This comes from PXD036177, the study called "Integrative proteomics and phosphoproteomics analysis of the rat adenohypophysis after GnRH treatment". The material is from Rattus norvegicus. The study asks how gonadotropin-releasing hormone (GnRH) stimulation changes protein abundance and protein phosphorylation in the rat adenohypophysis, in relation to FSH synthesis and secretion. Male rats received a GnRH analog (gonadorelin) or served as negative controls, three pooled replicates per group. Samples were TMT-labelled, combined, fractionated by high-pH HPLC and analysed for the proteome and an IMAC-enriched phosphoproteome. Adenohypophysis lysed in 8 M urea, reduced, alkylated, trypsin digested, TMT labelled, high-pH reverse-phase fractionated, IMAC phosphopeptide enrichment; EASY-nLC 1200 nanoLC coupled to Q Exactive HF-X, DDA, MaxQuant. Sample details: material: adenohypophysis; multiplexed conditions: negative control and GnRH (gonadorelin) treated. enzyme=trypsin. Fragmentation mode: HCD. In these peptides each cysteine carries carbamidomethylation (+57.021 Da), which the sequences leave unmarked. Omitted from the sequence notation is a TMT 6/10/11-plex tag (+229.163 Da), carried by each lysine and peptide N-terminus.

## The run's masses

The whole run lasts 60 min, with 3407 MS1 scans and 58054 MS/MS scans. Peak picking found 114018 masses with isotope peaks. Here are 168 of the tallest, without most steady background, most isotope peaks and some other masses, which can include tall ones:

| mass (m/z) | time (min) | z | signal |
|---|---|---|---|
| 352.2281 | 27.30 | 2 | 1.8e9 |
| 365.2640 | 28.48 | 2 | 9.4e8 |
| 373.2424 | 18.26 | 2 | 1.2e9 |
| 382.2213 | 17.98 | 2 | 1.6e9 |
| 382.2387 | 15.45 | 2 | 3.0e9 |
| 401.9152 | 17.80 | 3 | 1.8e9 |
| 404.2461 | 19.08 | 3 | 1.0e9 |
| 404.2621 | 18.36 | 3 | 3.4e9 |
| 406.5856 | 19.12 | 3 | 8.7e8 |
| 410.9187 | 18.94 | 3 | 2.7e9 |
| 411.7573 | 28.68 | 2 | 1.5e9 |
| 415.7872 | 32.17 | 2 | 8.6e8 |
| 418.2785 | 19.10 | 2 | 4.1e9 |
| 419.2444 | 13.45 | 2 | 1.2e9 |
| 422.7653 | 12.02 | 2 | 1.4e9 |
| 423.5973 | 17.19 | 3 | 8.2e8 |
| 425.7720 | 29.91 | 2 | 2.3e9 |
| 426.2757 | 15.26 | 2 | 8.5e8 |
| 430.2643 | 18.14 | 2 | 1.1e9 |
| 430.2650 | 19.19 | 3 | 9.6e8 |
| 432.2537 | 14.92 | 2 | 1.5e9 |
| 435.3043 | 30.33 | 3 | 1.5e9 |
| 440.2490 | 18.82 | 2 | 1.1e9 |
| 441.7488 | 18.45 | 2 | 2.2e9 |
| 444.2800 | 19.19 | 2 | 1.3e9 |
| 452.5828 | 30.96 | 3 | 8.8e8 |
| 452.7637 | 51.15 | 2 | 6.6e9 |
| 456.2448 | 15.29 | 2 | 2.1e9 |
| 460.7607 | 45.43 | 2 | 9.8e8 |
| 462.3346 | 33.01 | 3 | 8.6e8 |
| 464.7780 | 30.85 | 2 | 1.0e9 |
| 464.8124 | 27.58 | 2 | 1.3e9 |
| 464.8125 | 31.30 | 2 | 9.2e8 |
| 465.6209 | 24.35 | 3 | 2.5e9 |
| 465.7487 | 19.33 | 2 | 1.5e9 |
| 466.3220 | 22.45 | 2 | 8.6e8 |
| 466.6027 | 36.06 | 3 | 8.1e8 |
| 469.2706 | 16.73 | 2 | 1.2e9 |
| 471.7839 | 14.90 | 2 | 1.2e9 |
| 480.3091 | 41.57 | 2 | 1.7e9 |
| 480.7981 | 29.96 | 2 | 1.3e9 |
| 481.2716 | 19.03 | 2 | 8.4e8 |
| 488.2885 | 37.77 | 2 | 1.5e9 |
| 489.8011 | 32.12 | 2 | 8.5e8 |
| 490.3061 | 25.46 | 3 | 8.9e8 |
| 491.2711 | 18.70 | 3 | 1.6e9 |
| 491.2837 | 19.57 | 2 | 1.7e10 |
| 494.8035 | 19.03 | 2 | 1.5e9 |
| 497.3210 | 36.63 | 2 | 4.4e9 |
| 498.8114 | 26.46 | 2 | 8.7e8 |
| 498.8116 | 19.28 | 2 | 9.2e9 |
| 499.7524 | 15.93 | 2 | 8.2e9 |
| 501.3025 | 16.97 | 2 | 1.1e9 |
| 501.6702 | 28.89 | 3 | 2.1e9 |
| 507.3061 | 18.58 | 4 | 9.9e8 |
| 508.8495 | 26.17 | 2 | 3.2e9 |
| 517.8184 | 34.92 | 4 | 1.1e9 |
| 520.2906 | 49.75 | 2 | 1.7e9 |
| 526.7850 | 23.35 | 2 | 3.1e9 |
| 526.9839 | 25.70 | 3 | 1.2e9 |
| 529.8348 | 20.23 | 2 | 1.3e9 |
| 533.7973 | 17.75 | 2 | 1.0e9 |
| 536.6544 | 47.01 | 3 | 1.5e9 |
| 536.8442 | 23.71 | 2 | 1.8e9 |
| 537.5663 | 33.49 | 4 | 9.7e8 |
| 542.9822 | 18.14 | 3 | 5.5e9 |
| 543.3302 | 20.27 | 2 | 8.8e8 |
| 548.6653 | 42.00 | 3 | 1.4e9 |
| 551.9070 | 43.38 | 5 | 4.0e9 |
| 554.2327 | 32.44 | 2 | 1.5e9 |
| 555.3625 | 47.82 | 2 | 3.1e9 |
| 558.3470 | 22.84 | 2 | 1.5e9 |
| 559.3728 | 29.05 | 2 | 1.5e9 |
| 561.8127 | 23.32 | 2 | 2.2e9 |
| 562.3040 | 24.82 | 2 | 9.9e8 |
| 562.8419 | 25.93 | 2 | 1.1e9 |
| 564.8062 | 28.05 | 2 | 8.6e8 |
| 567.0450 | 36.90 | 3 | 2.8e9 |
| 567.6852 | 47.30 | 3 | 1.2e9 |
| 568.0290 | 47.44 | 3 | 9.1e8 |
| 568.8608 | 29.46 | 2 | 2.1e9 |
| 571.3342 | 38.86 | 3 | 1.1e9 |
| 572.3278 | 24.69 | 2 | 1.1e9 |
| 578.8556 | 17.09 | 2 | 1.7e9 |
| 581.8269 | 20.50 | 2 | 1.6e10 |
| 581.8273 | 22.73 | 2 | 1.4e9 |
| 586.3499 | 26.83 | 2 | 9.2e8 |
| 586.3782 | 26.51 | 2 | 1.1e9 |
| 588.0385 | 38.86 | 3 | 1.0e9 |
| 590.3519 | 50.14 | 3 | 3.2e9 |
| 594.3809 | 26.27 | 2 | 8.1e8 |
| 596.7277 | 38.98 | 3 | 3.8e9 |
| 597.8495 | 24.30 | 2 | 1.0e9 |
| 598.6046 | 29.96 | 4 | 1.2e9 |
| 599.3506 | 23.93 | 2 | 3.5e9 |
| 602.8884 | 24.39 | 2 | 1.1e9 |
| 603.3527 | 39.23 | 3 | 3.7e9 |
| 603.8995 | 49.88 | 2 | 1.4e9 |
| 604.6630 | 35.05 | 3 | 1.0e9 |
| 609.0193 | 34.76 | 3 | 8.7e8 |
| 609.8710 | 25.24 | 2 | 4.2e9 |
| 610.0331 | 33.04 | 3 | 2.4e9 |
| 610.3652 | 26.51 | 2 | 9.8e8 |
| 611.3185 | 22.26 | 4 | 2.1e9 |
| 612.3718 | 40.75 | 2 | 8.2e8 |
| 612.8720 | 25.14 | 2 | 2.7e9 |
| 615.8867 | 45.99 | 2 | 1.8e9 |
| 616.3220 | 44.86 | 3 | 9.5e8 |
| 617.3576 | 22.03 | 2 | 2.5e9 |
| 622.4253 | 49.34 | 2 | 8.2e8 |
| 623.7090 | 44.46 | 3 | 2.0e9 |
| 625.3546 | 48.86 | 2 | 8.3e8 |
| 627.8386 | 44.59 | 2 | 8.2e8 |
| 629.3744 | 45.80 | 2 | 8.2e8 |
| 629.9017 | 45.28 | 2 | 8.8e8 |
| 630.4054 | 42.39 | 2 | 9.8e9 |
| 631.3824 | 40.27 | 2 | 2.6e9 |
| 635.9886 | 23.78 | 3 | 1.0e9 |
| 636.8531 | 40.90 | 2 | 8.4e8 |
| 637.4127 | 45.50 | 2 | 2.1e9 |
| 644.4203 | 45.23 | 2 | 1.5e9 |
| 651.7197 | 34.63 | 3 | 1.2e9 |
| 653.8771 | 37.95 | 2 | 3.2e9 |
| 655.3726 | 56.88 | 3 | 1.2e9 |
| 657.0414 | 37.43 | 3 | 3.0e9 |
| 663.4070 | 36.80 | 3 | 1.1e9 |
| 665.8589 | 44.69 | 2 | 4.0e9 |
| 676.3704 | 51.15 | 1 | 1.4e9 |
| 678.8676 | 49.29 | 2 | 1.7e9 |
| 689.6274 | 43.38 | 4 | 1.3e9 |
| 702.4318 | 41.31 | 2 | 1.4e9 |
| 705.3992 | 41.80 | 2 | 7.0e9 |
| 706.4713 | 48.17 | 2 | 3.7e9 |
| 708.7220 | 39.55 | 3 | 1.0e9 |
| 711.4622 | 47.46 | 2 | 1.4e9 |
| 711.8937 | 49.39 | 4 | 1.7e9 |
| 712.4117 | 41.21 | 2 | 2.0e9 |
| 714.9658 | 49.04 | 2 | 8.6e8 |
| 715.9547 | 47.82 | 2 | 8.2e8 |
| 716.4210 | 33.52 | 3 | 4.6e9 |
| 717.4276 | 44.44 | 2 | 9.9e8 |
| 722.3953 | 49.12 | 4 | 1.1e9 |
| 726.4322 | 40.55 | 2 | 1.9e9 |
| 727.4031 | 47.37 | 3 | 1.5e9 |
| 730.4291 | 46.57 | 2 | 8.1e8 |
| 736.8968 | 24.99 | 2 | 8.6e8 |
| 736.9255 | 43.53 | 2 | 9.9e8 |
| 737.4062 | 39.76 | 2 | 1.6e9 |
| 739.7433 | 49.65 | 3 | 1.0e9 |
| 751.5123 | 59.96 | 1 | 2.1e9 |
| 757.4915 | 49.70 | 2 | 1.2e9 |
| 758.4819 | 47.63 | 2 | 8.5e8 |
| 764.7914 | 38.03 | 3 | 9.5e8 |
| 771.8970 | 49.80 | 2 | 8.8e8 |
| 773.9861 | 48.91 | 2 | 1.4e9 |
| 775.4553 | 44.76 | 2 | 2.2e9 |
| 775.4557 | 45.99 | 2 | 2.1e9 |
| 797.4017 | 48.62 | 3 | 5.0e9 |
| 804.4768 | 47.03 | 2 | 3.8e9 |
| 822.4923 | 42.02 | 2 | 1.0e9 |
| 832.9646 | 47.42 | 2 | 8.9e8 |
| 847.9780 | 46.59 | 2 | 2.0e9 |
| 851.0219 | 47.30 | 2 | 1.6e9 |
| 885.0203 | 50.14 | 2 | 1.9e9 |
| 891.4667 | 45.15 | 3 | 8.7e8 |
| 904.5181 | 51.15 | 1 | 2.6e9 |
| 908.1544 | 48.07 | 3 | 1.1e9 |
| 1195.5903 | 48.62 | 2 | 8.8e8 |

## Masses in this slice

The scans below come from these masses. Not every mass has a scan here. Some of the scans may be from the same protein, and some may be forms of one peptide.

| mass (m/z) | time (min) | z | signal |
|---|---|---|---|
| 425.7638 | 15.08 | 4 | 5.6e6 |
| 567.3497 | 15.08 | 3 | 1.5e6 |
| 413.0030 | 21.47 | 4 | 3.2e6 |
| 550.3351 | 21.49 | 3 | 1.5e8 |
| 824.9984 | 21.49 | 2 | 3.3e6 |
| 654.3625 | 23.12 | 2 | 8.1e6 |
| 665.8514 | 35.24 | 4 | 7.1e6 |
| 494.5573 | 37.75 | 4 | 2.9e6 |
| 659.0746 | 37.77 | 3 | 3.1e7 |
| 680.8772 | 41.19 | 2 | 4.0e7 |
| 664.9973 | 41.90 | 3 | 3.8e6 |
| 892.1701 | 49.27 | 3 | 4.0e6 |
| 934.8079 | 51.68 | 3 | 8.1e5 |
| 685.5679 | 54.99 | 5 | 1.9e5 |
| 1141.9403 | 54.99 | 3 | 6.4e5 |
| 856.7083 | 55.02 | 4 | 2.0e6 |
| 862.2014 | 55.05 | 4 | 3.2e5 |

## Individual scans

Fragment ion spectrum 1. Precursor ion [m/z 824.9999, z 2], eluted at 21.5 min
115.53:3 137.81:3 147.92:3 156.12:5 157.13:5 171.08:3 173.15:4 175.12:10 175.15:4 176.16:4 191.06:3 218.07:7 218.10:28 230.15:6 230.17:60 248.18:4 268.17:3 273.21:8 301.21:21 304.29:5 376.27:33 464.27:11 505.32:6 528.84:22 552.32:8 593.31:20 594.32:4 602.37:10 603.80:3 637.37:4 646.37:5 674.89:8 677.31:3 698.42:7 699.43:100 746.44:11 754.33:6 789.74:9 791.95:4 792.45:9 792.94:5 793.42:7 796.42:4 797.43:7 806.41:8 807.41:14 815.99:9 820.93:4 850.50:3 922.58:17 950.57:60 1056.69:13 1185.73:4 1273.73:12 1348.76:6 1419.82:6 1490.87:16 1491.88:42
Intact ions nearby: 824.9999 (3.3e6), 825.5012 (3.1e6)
Sequence: AYEKPPEK
Confidence in the match: almost certain
Peaks accounted for:
376.27 → y1
505.32 → y2
602.37 → y3
699.43 → y4
1056.69 → y5
528.84 → y5^2
1185.73 → y6
674.89 → y7^2
301.21 → b1
464.27 → b2
593.31 → b3
950.57 → b4
1273.73 → b7
637.37 → b7^2
273.21 → a1
922.58 → a4
815.99 → prec-18^2
230.17 → tag ion

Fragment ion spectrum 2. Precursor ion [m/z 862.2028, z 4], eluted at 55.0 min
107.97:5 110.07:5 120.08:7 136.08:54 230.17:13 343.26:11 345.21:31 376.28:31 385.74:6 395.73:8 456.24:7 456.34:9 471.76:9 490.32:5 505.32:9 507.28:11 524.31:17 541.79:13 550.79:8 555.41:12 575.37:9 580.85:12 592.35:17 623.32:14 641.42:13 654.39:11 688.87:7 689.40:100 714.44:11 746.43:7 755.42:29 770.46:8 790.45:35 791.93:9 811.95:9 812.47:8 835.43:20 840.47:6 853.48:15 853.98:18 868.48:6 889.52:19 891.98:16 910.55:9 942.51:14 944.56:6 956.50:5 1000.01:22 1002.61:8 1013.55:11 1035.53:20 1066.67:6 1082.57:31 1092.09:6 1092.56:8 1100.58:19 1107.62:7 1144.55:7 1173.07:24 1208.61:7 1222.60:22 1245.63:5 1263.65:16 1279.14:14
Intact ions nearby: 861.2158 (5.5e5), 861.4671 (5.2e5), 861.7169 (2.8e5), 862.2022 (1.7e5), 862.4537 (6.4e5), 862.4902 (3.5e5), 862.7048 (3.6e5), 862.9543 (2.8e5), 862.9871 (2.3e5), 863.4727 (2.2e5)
Sequence: ILGQEGDASYLASEISTWDGVIVTPSEK plus a sodium ion in place of a proton (+21.982 Da), site not determined
Confidence in the match: highly likely
Peaks accounted for:
376.28 → y1
505.32 → y2
592.35 → y3
689.40 → y4
345.21 → y4^2
790.45 → y5
395.73 → y5^2
889.52 → y6
1002.61 → y7
791.93 → y12^2
835.43 → y13^2
891.98 → y14^2
956.50 → y15^2
1000.01 → y16^2
1035.53 → y17^2
1092.09 → y18^2
343.26 → b1
456.34 → b2
641.42 → b4
770.46 → b5
942.51 → b7
1013.55 → b8
1100.58 → b9
1263.65 → b10
1208.61 → y20-17^2
1082.57 → b9-18
1245.63 → b10-18
136.08 → immonium Y
230.17 → tag ion

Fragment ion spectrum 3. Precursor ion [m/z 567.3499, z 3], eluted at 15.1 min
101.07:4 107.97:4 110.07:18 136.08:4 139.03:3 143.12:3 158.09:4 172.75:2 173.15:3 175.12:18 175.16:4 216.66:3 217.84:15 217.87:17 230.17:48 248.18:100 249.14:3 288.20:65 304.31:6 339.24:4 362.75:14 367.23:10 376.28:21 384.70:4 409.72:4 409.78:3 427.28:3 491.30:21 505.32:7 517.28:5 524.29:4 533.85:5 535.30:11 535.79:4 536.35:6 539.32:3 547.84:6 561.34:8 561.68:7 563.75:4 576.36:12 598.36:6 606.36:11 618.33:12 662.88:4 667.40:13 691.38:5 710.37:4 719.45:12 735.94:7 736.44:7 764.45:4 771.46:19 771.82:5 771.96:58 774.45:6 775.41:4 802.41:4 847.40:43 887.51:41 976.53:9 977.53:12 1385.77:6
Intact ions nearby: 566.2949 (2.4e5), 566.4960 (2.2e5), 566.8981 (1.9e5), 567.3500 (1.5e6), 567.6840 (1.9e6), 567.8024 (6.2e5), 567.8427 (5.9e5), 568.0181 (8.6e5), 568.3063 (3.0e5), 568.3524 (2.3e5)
Sequence: HKQELTEK
Confidence in the match: almost certain
Peaks accounted for:
376.28 → y1
505.32 → y2
606.36 → y3
719.45 → y4
976.53 → y6
667.40 → y7^2
367.23 → b1
362.75 → b2^2
491.30 → b4^2
547.84 → b5^2
598.36 → b6^2
662.88 → b7^2
539.32 → b5-17^2
339.24 → a1
561.34 → prec-18^3
561.68 → prec-17^3
101.07 → immonium Q
110.07 → immonium H
230.17 → tag ion

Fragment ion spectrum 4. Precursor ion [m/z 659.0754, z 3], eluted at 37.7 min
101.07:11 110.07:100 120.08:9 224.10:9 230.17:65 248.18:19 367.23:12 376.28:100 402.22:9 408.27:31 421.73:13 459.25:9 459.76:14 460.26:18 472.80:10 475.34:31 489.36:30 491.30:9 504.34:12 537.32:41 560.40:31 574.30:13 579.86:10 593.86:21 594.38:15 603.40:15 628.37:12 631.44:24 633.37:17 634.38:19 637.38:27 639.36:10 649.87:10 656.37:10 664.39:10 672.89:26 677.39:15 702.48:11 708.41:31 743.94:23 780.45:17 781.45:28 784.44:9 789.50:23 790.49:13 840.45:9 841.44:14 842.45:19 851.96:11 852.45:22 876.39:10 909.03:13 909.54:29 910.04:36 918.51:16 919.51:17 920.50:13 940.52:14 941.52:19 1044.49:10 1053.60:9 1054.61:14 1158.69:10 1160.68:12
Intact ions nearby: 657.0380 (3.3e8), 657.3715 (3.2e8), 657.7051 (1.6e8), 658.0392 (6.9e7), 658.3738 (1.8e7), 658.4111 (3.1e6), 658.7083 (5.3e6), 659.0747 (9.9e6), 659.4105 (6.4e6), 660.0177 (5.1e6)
Sequence: LKDEEISAAAIK
Confidence in the match: almost certain
Peaks accounted for:
376.28 → y1
489.36 → y2
560.40 → y3
631.44 → y4
702.48 → y5
789.50 → y6
1160.68 → y9
408.27 → b3^2
472.80 → b4^2
537.32 → b5^2
593.86 → b6^2
637.38 → b7^2
672.89 → b8^2
708.41 → b9^2
743.94 → b10^2
628.37 → b7-18^2
230.17 → tag ion

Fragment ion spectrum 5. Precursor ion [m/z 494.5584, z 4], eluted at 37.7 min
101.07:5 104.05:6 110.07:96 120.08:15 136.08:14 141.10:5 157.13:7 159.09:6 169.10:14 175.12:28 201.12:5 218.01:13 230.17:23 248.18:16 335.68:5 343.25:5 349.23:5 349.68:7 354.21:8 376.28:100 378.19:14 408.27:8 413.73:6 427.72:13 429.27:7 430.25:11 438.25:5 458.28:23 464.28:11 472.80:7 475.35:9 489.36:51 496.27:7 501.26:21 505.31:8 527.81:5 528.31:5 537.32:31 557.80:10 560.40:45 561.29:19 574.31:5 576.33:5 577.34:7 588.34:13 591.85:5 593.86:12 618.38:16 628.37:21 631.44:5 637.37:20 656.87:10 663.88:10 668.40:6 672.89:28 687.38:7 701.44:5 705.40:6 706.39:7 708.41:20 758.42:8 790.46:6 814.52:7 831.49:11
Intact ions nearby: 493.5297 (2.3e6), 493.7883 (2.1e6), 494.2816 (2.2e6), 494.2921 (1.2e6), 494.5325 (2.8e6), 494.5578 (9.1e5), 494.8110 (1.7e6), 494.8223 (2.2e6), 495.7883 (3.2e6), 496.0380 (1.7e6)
The same neutral mass as scan 4, in a different charge state and at about the same time. The peaks in common include scan 4's b6^2, b7^2, b8^2, b9^2, y1, y2, y3 and y4.
Sequence: LKDEEISAAAIK
Confidence in the match: almost certain
Peaks accounted for:
376.28 → y1
489.36 → y2
560.40 → y3
631.44 → y4
343.25 → b1
408.27 → b3^2
472.80 → b4^2
537.32 → b5^2
593.86 → b6^2
637.37 → b7^2
672.89 → b8^2
708.41 → b9^2
464.28 → b4-17^2
528.31 → b5-18^2
628.37 → b7-18^2
663.88 → b8-18^2
201.12 → internal IS
230.17 → tag ion

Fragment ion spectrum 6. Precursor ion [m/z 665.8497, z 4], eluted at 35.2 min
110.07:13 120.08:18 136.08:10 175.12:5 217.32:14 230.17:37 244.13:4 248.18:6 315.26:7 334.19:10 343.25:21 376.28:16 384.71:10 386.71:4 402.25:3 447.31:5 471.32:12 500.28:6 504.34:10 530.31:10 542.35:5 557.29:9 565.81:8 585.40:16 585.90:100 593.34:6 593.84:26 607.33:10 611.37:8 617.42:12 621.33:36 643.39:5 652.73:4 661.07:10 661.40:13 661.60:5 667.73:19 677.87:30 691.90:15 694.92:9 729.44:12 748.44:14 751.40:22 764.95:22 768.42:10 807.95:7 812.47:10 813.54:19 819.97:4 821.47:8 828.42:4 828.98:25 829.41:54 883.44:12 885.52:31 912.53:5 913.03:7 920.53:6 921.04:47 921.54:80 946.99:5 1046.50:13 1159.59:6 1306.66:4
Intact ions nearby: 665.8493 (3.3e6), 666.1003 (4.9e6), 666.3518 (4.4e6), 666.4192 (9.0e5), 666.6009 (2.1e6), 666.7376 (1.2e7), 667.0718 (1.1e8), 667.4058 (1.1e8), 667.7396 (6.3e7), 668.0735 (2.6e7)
Sequence: RQEELNNQLFLYDTHQNLR
Confidence in the match: almost certain
Peaks accounted for:
175.12 → y1
402.25 → y3
530.31 → y4
334.19 → y5^2
768.42 → y6
384.71 → y6^2
883.44 → y7
1046.50 → y8
1159.59 → y9
1306.66 → y10
386.71 → b4^2
500.28 → b6^2
621.33 → b8^2
677.87 → b9^2
751.40 → b10^2
807.95 → b11^2
946.99 → b13^2
110.07 → immonium H
120.08 → immonium F
136.08 → immonium Y
230.17 → tag ion

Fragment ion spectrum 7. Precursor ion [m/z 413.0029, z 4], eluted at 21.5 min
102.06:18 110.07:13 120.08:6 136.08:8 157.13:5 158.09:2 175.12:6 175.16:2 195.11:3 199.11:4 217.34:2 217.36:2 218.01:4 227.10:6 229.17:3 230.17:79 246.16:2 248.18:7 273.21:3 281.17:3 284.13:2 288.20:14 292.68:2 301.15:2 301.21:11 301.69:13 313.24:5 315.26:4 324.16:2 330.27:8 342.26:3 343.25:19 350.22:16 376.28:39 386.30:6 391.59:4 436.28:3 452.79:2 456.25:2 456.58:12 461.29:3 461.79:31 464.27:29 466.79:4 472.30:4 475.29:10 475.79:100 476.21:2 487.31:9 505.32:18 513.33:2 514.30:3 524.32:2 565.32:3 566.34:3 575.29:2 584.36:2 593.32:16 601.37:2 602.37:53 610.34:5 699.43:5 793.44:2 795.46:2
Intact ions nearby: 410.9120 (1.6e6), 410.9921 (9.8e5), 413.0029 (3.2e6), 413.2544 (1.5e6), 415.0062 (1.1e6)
The same neutral mass as scan 1, in a different charge state and at about the same time. Shared peaks include scan 1's b1, b2, b3, y1, y2, y3 and y4.
Sequence: AYEKPPEK
Confidence in the match: almost certain
Peaks accounted for:
376.28 → y1
505.32 → y2
602.37 → y3
301.69 → y3^2
699.43 → y4
350.22 → y4^2
301.21 → b1
464.27 → b2
593.32 → b3
475.79 → b4^2
524.32 → b5^2
487.31 → y2-18
584.36 → y3-18
292.68 → y3-18^2
466.79 → b4-18^2
273.21 → a1
436.28 → a2
565.32 → a3
195.11 → internal PP
199.11 → internal PE-28
227.10 → internal PE
324.16 → internal PPE
102.06 → immonium E
136.08 → immonium Y
230.17 → tag ion

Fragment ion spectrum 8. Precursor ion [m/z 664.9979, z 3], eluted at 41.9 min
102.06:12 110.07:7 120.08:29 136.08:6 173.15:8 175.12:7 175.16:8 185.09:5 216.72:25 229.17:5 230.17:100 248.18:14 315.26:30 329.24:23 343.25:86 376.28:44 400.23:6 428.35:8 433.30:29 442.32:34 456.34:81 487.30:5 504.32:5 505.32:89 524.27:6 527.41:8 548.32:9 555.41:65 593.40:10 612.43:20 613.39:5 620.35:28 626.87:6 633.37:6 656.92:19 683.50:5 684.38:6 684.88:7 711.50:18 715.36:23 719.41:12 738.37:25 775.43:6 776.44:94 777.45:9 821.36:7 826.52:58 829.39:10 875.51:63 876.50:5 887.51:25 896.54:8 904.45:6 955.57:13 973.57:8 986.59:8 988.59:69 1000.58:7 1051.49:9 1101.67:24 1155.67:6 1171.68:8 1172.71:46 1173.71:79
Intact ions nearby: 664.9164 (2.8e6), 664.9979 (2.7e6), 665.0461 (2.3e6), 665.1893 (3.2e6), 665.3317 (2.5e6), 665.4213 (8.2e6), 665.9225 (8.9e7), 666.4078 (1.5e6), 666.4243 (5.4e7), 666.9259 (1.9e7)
Sequence: MYVDPSEINPSMPQR
Confidence in the match: highly likely
Peaks accounted for:
175.12 → y1
400.23 → y3
715.36 → y6
829.39 → y7
524.27 → b2
738.37 → b4
1051.49 → b7
904.45 → b6-18
102.06 → immonium E
136.08 → immonium Y
230.17 → tag ion
Probably co-isolated: LLVGVDEK, charge 2, m/z 665.92; its peaks: y1 376.28, b2 456.34, y2 505.32, b3 555.41, b4 612.43, y3 620.35, b5 711.50, y4 719.41, y5 776.44, b6 826.52, y6 875.51, b7 955.57, y7 988.59

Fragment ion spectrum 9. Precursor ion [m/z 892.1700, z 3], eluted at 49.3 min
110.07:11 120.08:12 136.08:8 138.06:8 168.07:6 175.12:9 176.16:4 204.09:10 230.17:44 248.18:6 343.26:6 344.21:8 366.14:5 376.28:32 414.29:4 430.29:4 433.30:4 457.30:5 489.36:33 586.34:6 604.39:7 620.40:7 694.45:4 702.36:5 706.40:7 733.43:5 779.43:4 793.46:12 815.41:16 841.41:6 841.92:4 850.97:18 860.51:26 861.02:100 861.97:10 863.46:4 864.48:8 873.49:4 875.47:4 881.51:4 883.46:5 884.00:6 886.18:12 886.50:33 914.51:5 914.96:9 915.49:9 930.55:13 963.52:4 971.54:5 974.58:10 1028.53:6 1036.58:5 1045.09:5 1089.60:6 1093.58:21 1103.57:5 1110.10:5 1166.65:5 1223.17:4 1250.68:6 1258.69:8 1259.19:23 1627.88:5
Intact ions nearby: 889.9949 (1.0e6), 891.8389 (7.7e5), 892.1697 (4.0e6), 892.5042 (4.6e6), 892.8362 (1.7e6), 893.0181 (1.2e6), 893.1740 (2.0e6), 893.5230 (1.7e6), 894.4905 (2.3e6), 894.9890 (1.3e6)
Sequence: NLENDVNSLKDQLEDLK
Confidence in the match: almost certain
Peaks accounted for:
376.28 → y1
489.36 → y2
604.39 → y3
733.43 → y4
974.58 → y6
1089.60 → y7
930.55 → y12^2
1045.09 → y14^2
344.21 → b1
457.30 → b2
586.34 → b3
815.41 → b5
1028.53 → b7
793.46 → b10^2
850.97 → b11^2
971.54 → b13^2
1093.58 → b15^2
1036.58 → y14-17^2
886.50 → prec-17^3
230.17 → tag ion

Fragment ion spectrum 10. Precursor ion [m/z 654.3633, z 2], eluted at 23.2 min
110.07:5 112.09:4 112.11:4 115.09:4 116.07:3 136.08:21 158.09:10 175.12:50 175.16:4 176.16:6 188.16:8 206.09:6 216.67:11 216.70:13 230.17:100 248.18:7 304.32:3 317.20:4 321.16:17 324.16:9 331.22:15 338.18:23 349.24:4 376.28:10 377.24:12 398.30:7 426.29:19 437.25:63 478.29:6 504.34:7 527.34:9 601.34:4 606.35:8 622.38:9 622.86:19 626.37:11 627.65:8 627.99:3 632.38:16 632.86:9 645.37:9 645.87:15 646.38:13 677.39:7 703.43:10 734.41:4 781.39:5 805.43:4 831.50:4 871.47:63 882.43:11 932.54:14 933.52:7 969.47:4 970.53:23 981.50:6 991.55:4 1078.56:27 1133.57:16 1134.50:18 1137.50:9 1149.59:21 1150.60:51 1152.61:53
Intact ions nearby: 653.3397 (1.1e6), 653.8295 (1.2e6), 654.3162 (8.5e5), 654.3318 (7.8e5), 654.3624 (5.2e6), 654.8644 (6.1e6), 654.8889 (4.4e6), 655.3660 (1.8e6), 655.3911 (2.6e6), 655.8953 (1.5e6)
Sequence: PVTQTDVYR
Confidence in the match: almost certain
Peaks accounted for:
175.12 → y1
338.18 → y2
437.25 → y3
781.39 → y6
882.43 → y7
981.50 → y8
426.29 → b2
527.34 → b3
871.47 → b6
970.53 → b7
158.09 → y1-17
321.16 → y2-17
398.30 → a2
112.09 → immonium R-17
136.08 → immonium Y
230.17 → tag ion

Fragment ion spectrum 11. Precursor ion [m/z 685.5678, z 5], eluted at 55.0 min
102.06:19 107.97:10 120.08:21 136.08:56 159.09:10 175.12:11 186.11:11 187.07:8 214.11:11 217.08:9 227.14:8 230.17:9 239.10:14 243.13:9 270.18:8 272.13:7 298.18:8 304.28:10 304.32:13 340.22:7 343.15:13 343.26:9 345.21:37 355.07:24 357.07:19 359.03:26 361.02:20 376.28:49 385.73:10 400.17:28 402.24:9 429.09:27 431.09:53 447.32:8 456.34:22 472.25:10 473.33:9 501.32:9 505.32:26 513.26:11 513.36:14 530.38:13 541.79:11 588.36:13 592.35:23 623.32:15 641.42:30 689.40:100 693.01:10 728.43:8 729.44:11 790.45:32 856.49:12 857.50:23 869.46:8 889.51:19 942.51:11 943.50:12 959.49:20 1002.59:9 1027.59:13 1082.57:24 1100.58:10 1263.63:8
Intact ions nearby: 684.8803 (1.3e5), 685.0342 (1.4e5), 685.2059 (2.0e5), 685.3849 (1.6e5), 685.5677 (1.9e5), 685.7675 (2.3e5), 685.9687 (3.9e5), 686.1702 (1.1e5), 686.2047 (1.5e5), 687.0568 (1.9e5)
Compared with scan 2, the neutral mass is about 21.98 Da lighter. The peaks in common include that scan's y1, y2, y3, y4, y4^2, y5, y6 and y7.
Sequence: ILGQEGDASYLASEISTWDGVIVTPSEK
Confidence in the match: almost certain
Peaks accounted for:
376.28 → y1
505.32 → y2
592.35 → y3
689.40 → y4
345.21 → y4^2
790.45 → y5
889.51 → y6
1002.59 → y7
343.26 → b1
456.34 → b2
513.36 → b3
641.42 → b4
942.51 → b7
1100.58 → b9
1263.63 → b10
1082.57 → b9-18
187.07 → internal EG
217.08 → internal SE
243.13 → internal EI
270.18 → internal GVI
272.13 → internal DGV
298.18 → internal VTP
102.06 → immonium E
136.08 → immonium Y
159.09 → immonium W
230.17 → tag ion

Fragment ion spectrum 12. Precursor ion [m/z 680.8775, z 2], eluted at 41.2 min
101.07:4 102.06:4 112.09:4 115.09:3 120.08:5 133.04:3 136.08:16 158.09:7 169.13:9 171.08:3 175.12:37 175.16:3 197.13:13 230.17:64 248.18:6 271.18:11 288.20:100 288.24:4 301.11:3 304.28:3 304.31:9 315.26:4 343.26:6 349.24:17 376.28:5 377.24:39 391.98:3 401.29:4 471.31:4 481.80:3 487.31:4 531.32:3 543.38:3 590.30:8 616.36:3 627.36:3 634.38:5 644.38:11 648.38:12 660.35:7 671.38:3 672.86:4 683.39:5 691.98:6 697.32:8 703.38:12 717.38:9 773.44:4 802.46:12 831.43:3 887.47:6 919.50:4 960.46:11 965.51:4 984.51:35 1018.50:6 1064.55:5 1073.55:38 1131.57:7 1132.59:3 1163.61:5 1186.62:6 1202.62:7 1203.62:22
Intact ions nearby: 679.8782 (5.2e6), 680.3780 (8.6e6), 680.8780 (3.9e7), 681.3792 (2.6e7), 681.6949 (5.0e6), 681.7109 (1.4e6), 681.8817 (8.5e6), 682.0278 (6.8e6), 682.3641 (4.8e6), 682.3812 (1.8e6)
Sequence: LQMDNELLR
Confidence in the match: almost certain
Peaks accounted for:
175.12 → y1
288.20 → y2
401.29 → y3
644.38 → y5
1018.50 → y8
343.26 → b1
471.31 → b2
717.38 → b4
831.43 → b5
960.46 → b6
1073.55 → b7
1186.62 → b8
158.09 → y1-17
271.18 → y2-17
627.36 → y5-17
315.26 → a1
101.07 → immonium Q
102.06 → immonium E
112.09 → immonium R-17
230.17 → tag ion

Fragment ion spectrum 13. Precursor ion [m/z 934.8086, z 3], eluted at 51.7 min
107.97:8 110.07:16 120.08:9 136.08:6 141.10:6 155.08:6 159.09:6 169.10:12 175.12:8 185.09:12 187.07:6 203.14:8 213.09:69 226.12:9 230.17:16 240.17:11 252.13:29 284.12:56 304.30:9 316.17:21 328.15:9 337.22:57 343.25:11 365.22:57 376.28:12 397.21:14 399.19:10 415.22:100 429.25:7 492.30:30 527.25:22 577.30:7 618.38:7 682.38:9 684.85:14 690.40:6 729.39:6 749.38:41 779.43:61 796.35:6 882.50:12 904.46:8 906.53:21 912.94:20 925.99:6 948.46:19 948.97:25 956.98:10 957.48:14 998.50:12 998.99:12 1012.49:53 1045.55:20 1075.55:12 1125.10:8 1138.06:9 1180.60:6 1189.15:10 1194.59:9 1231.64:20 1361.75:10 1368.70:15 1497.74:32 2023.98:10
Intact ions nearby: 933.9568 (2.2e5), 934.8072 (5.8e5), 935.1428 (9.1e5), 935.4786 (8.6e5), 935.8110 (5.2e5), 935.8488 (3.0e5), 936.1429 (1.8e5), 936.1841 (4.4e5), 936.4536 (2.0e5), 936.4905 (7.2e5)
Sequence: LFQTYYWHEPTEAQPPGIPDAL
Confidence in the match: almost certain
Peaks accounted for:
203.14 → y2
415.22 → y4
682.38 → y7
779.43 → y8
343.25 → b1
618.38 → b3
1045.55 → b6
1231.64 → b7
1368.70 → b8
684.85 → b8^2
1497.74 → b9
749.38 → b9^2
912.94 → b12^2
948.46 → b13^2
2023.98 → b14
1012.49 → b14^2
1138.06 → b17^2
1194.59 → b18^2
397.21 → y4-18
155.08 → internal PG
185.09 → internal PD-28
187.07 → internal DA
213.09 → internal PD
226.12 → internal QP
252.13 → internal PPG
284.12 → internal PDA
328.15 → internal EPT
365.22 → internal PPGI
399.19 → internal PTEA
527.25 → internal PTEAQ
577.30 → internal PPGIPD
110.07 → immonium H
120.08 → immonium F
136.08 → immonium Y
159.09 → immonium W
230.17 → tag ion
948.97 → b13^2 13C

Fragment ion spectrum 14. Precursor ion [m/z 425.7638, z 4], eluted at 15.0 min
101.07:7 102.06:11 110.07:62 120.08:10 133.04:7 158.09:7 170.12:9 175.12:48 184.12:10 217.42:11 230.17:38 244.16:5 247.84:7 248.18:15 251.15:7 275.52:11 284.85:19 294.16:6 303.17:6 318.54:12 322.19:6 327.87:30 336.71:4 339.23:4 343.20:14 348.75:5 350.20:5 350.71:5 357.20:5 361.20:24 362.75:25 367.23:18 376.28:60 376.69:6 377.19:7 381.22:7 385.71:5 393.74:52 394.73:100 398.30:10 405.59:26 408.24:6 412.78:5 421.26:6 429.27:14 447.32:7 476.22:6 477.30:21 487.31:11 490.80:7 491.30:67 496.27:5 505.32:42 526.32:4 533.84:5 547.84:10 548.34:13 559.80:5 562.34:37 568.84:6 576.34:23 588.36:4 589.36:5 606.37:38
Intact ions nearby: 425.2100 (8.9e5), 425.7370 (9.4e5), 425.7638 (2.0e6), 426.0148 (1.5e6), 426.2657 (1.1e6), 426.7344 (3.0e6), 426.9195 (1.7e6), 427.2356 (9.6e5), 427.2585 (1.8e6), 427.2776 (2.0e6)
The same neutral mass as scan 3, in a different charge state and at about the same time. The peaks in common include that scan's b1, b2^2, b4^2, b5^2, y1, y2 and y3.
Sequence: HKQELTEK
Confidence in the match: almost certain
Peaks accounted for:
376.28 → y1
505.32 → y2
606.37 → y3
367.23 → b1
184.12 → b1^2
362.75 → b2^2
284.85 → b3^3
491.30 → b4^2
327.87 → b4^3
547.84 → b5^2
487.31 → y2-18
244.16 → y2-18^2
588.36 → y3-18
589.36 → b6-18^2
339.23 → a1
421.26 → prec-18^4
101.07 → immonium Q
102.06 → immonium E
110.07 → immonium H
230.17 → tag ion
548.34 → b5^2 13C

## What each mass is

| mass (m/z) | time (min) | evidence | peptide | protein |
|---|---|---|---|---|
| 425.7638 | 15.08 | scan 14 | HKQELTEK | Rock2 |
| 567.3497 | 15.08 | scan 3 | HKQELTEK | Rock2 |
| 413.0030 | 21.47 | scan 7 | AYEKPPEK | Ilf2 |
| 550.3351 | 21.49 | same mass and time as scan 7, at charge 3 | AYEKPPEK | Ilf2 |
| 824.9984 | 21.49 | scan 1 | AYEKPPEK | Ilf2 |
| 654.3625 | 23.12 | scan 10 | PVTQTDVYR | Rock2 |
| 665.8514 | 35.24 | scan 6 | RQEELNNQLFLYDTHQNLR | Plcg2 |
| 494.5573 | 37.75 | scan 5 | LKDEEISAAAIK | Rock2 |
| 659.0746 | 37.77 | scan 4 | LKDEEISAAAIK | Rock2 |
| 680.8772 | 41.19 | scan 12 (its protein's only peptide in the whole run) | LQMDNELLR | Usf2 (rests on one peptide) |
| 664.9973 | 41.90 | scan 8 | MYVDPSEINPSMPQR | Plcg2 |
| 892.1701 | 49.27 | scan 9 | NLENDVNSLKDQLEDLK | Rock2 |
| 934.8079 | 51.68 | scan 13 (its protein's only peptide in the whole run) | LFQTYYWHEPTEAQPPGIPDAL | Ern1 (rests on one peptide) |
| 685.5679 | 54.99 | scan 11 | ILGQEGDASYLASEISTWDGVIVTPSEK | Ilf2 |
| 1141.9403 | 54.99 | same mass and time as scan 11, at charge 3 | ILGQEGDASYLASEISTWDGVIVTPSEK | Ilf2 |
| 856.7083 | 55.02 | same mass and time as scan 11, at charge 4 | ILGQEGDASYLASEISTWDGVIVTPSEK | Ilf2 |
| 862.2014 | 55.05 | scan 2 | ILGQEGDASYLASEISTWDGVIVTPSEK and a sodium ion in place of a proton (+21.982 Da), position not fixed by the fragments | Ilf2 |

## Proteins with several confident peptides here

- Scans 1, 2, 7 and 11: 2 peptides of Interleukin enhancer-binding factor 2 (Ilf2, Q7TP98). These scans cover residues 402-437 of its 463 residues.
- Scans 3, 4, 5, 9, 10 and 14: 4 peptides of Rho-associated protein kinase 2 (Rock2, Q62868). These scans cover residues 528-544, 957-964, 1006-1017 and 1210-1218 of its 1388 residues.
- Scans 6 and 8: 2 peptides of 1-phosphatidylinositol 4,5-bisphosphate phosphodiesterase gamma-2 (Plcg2, P24135). These scans cover residues 758-772 and 1206-1224 of its 1265 residues.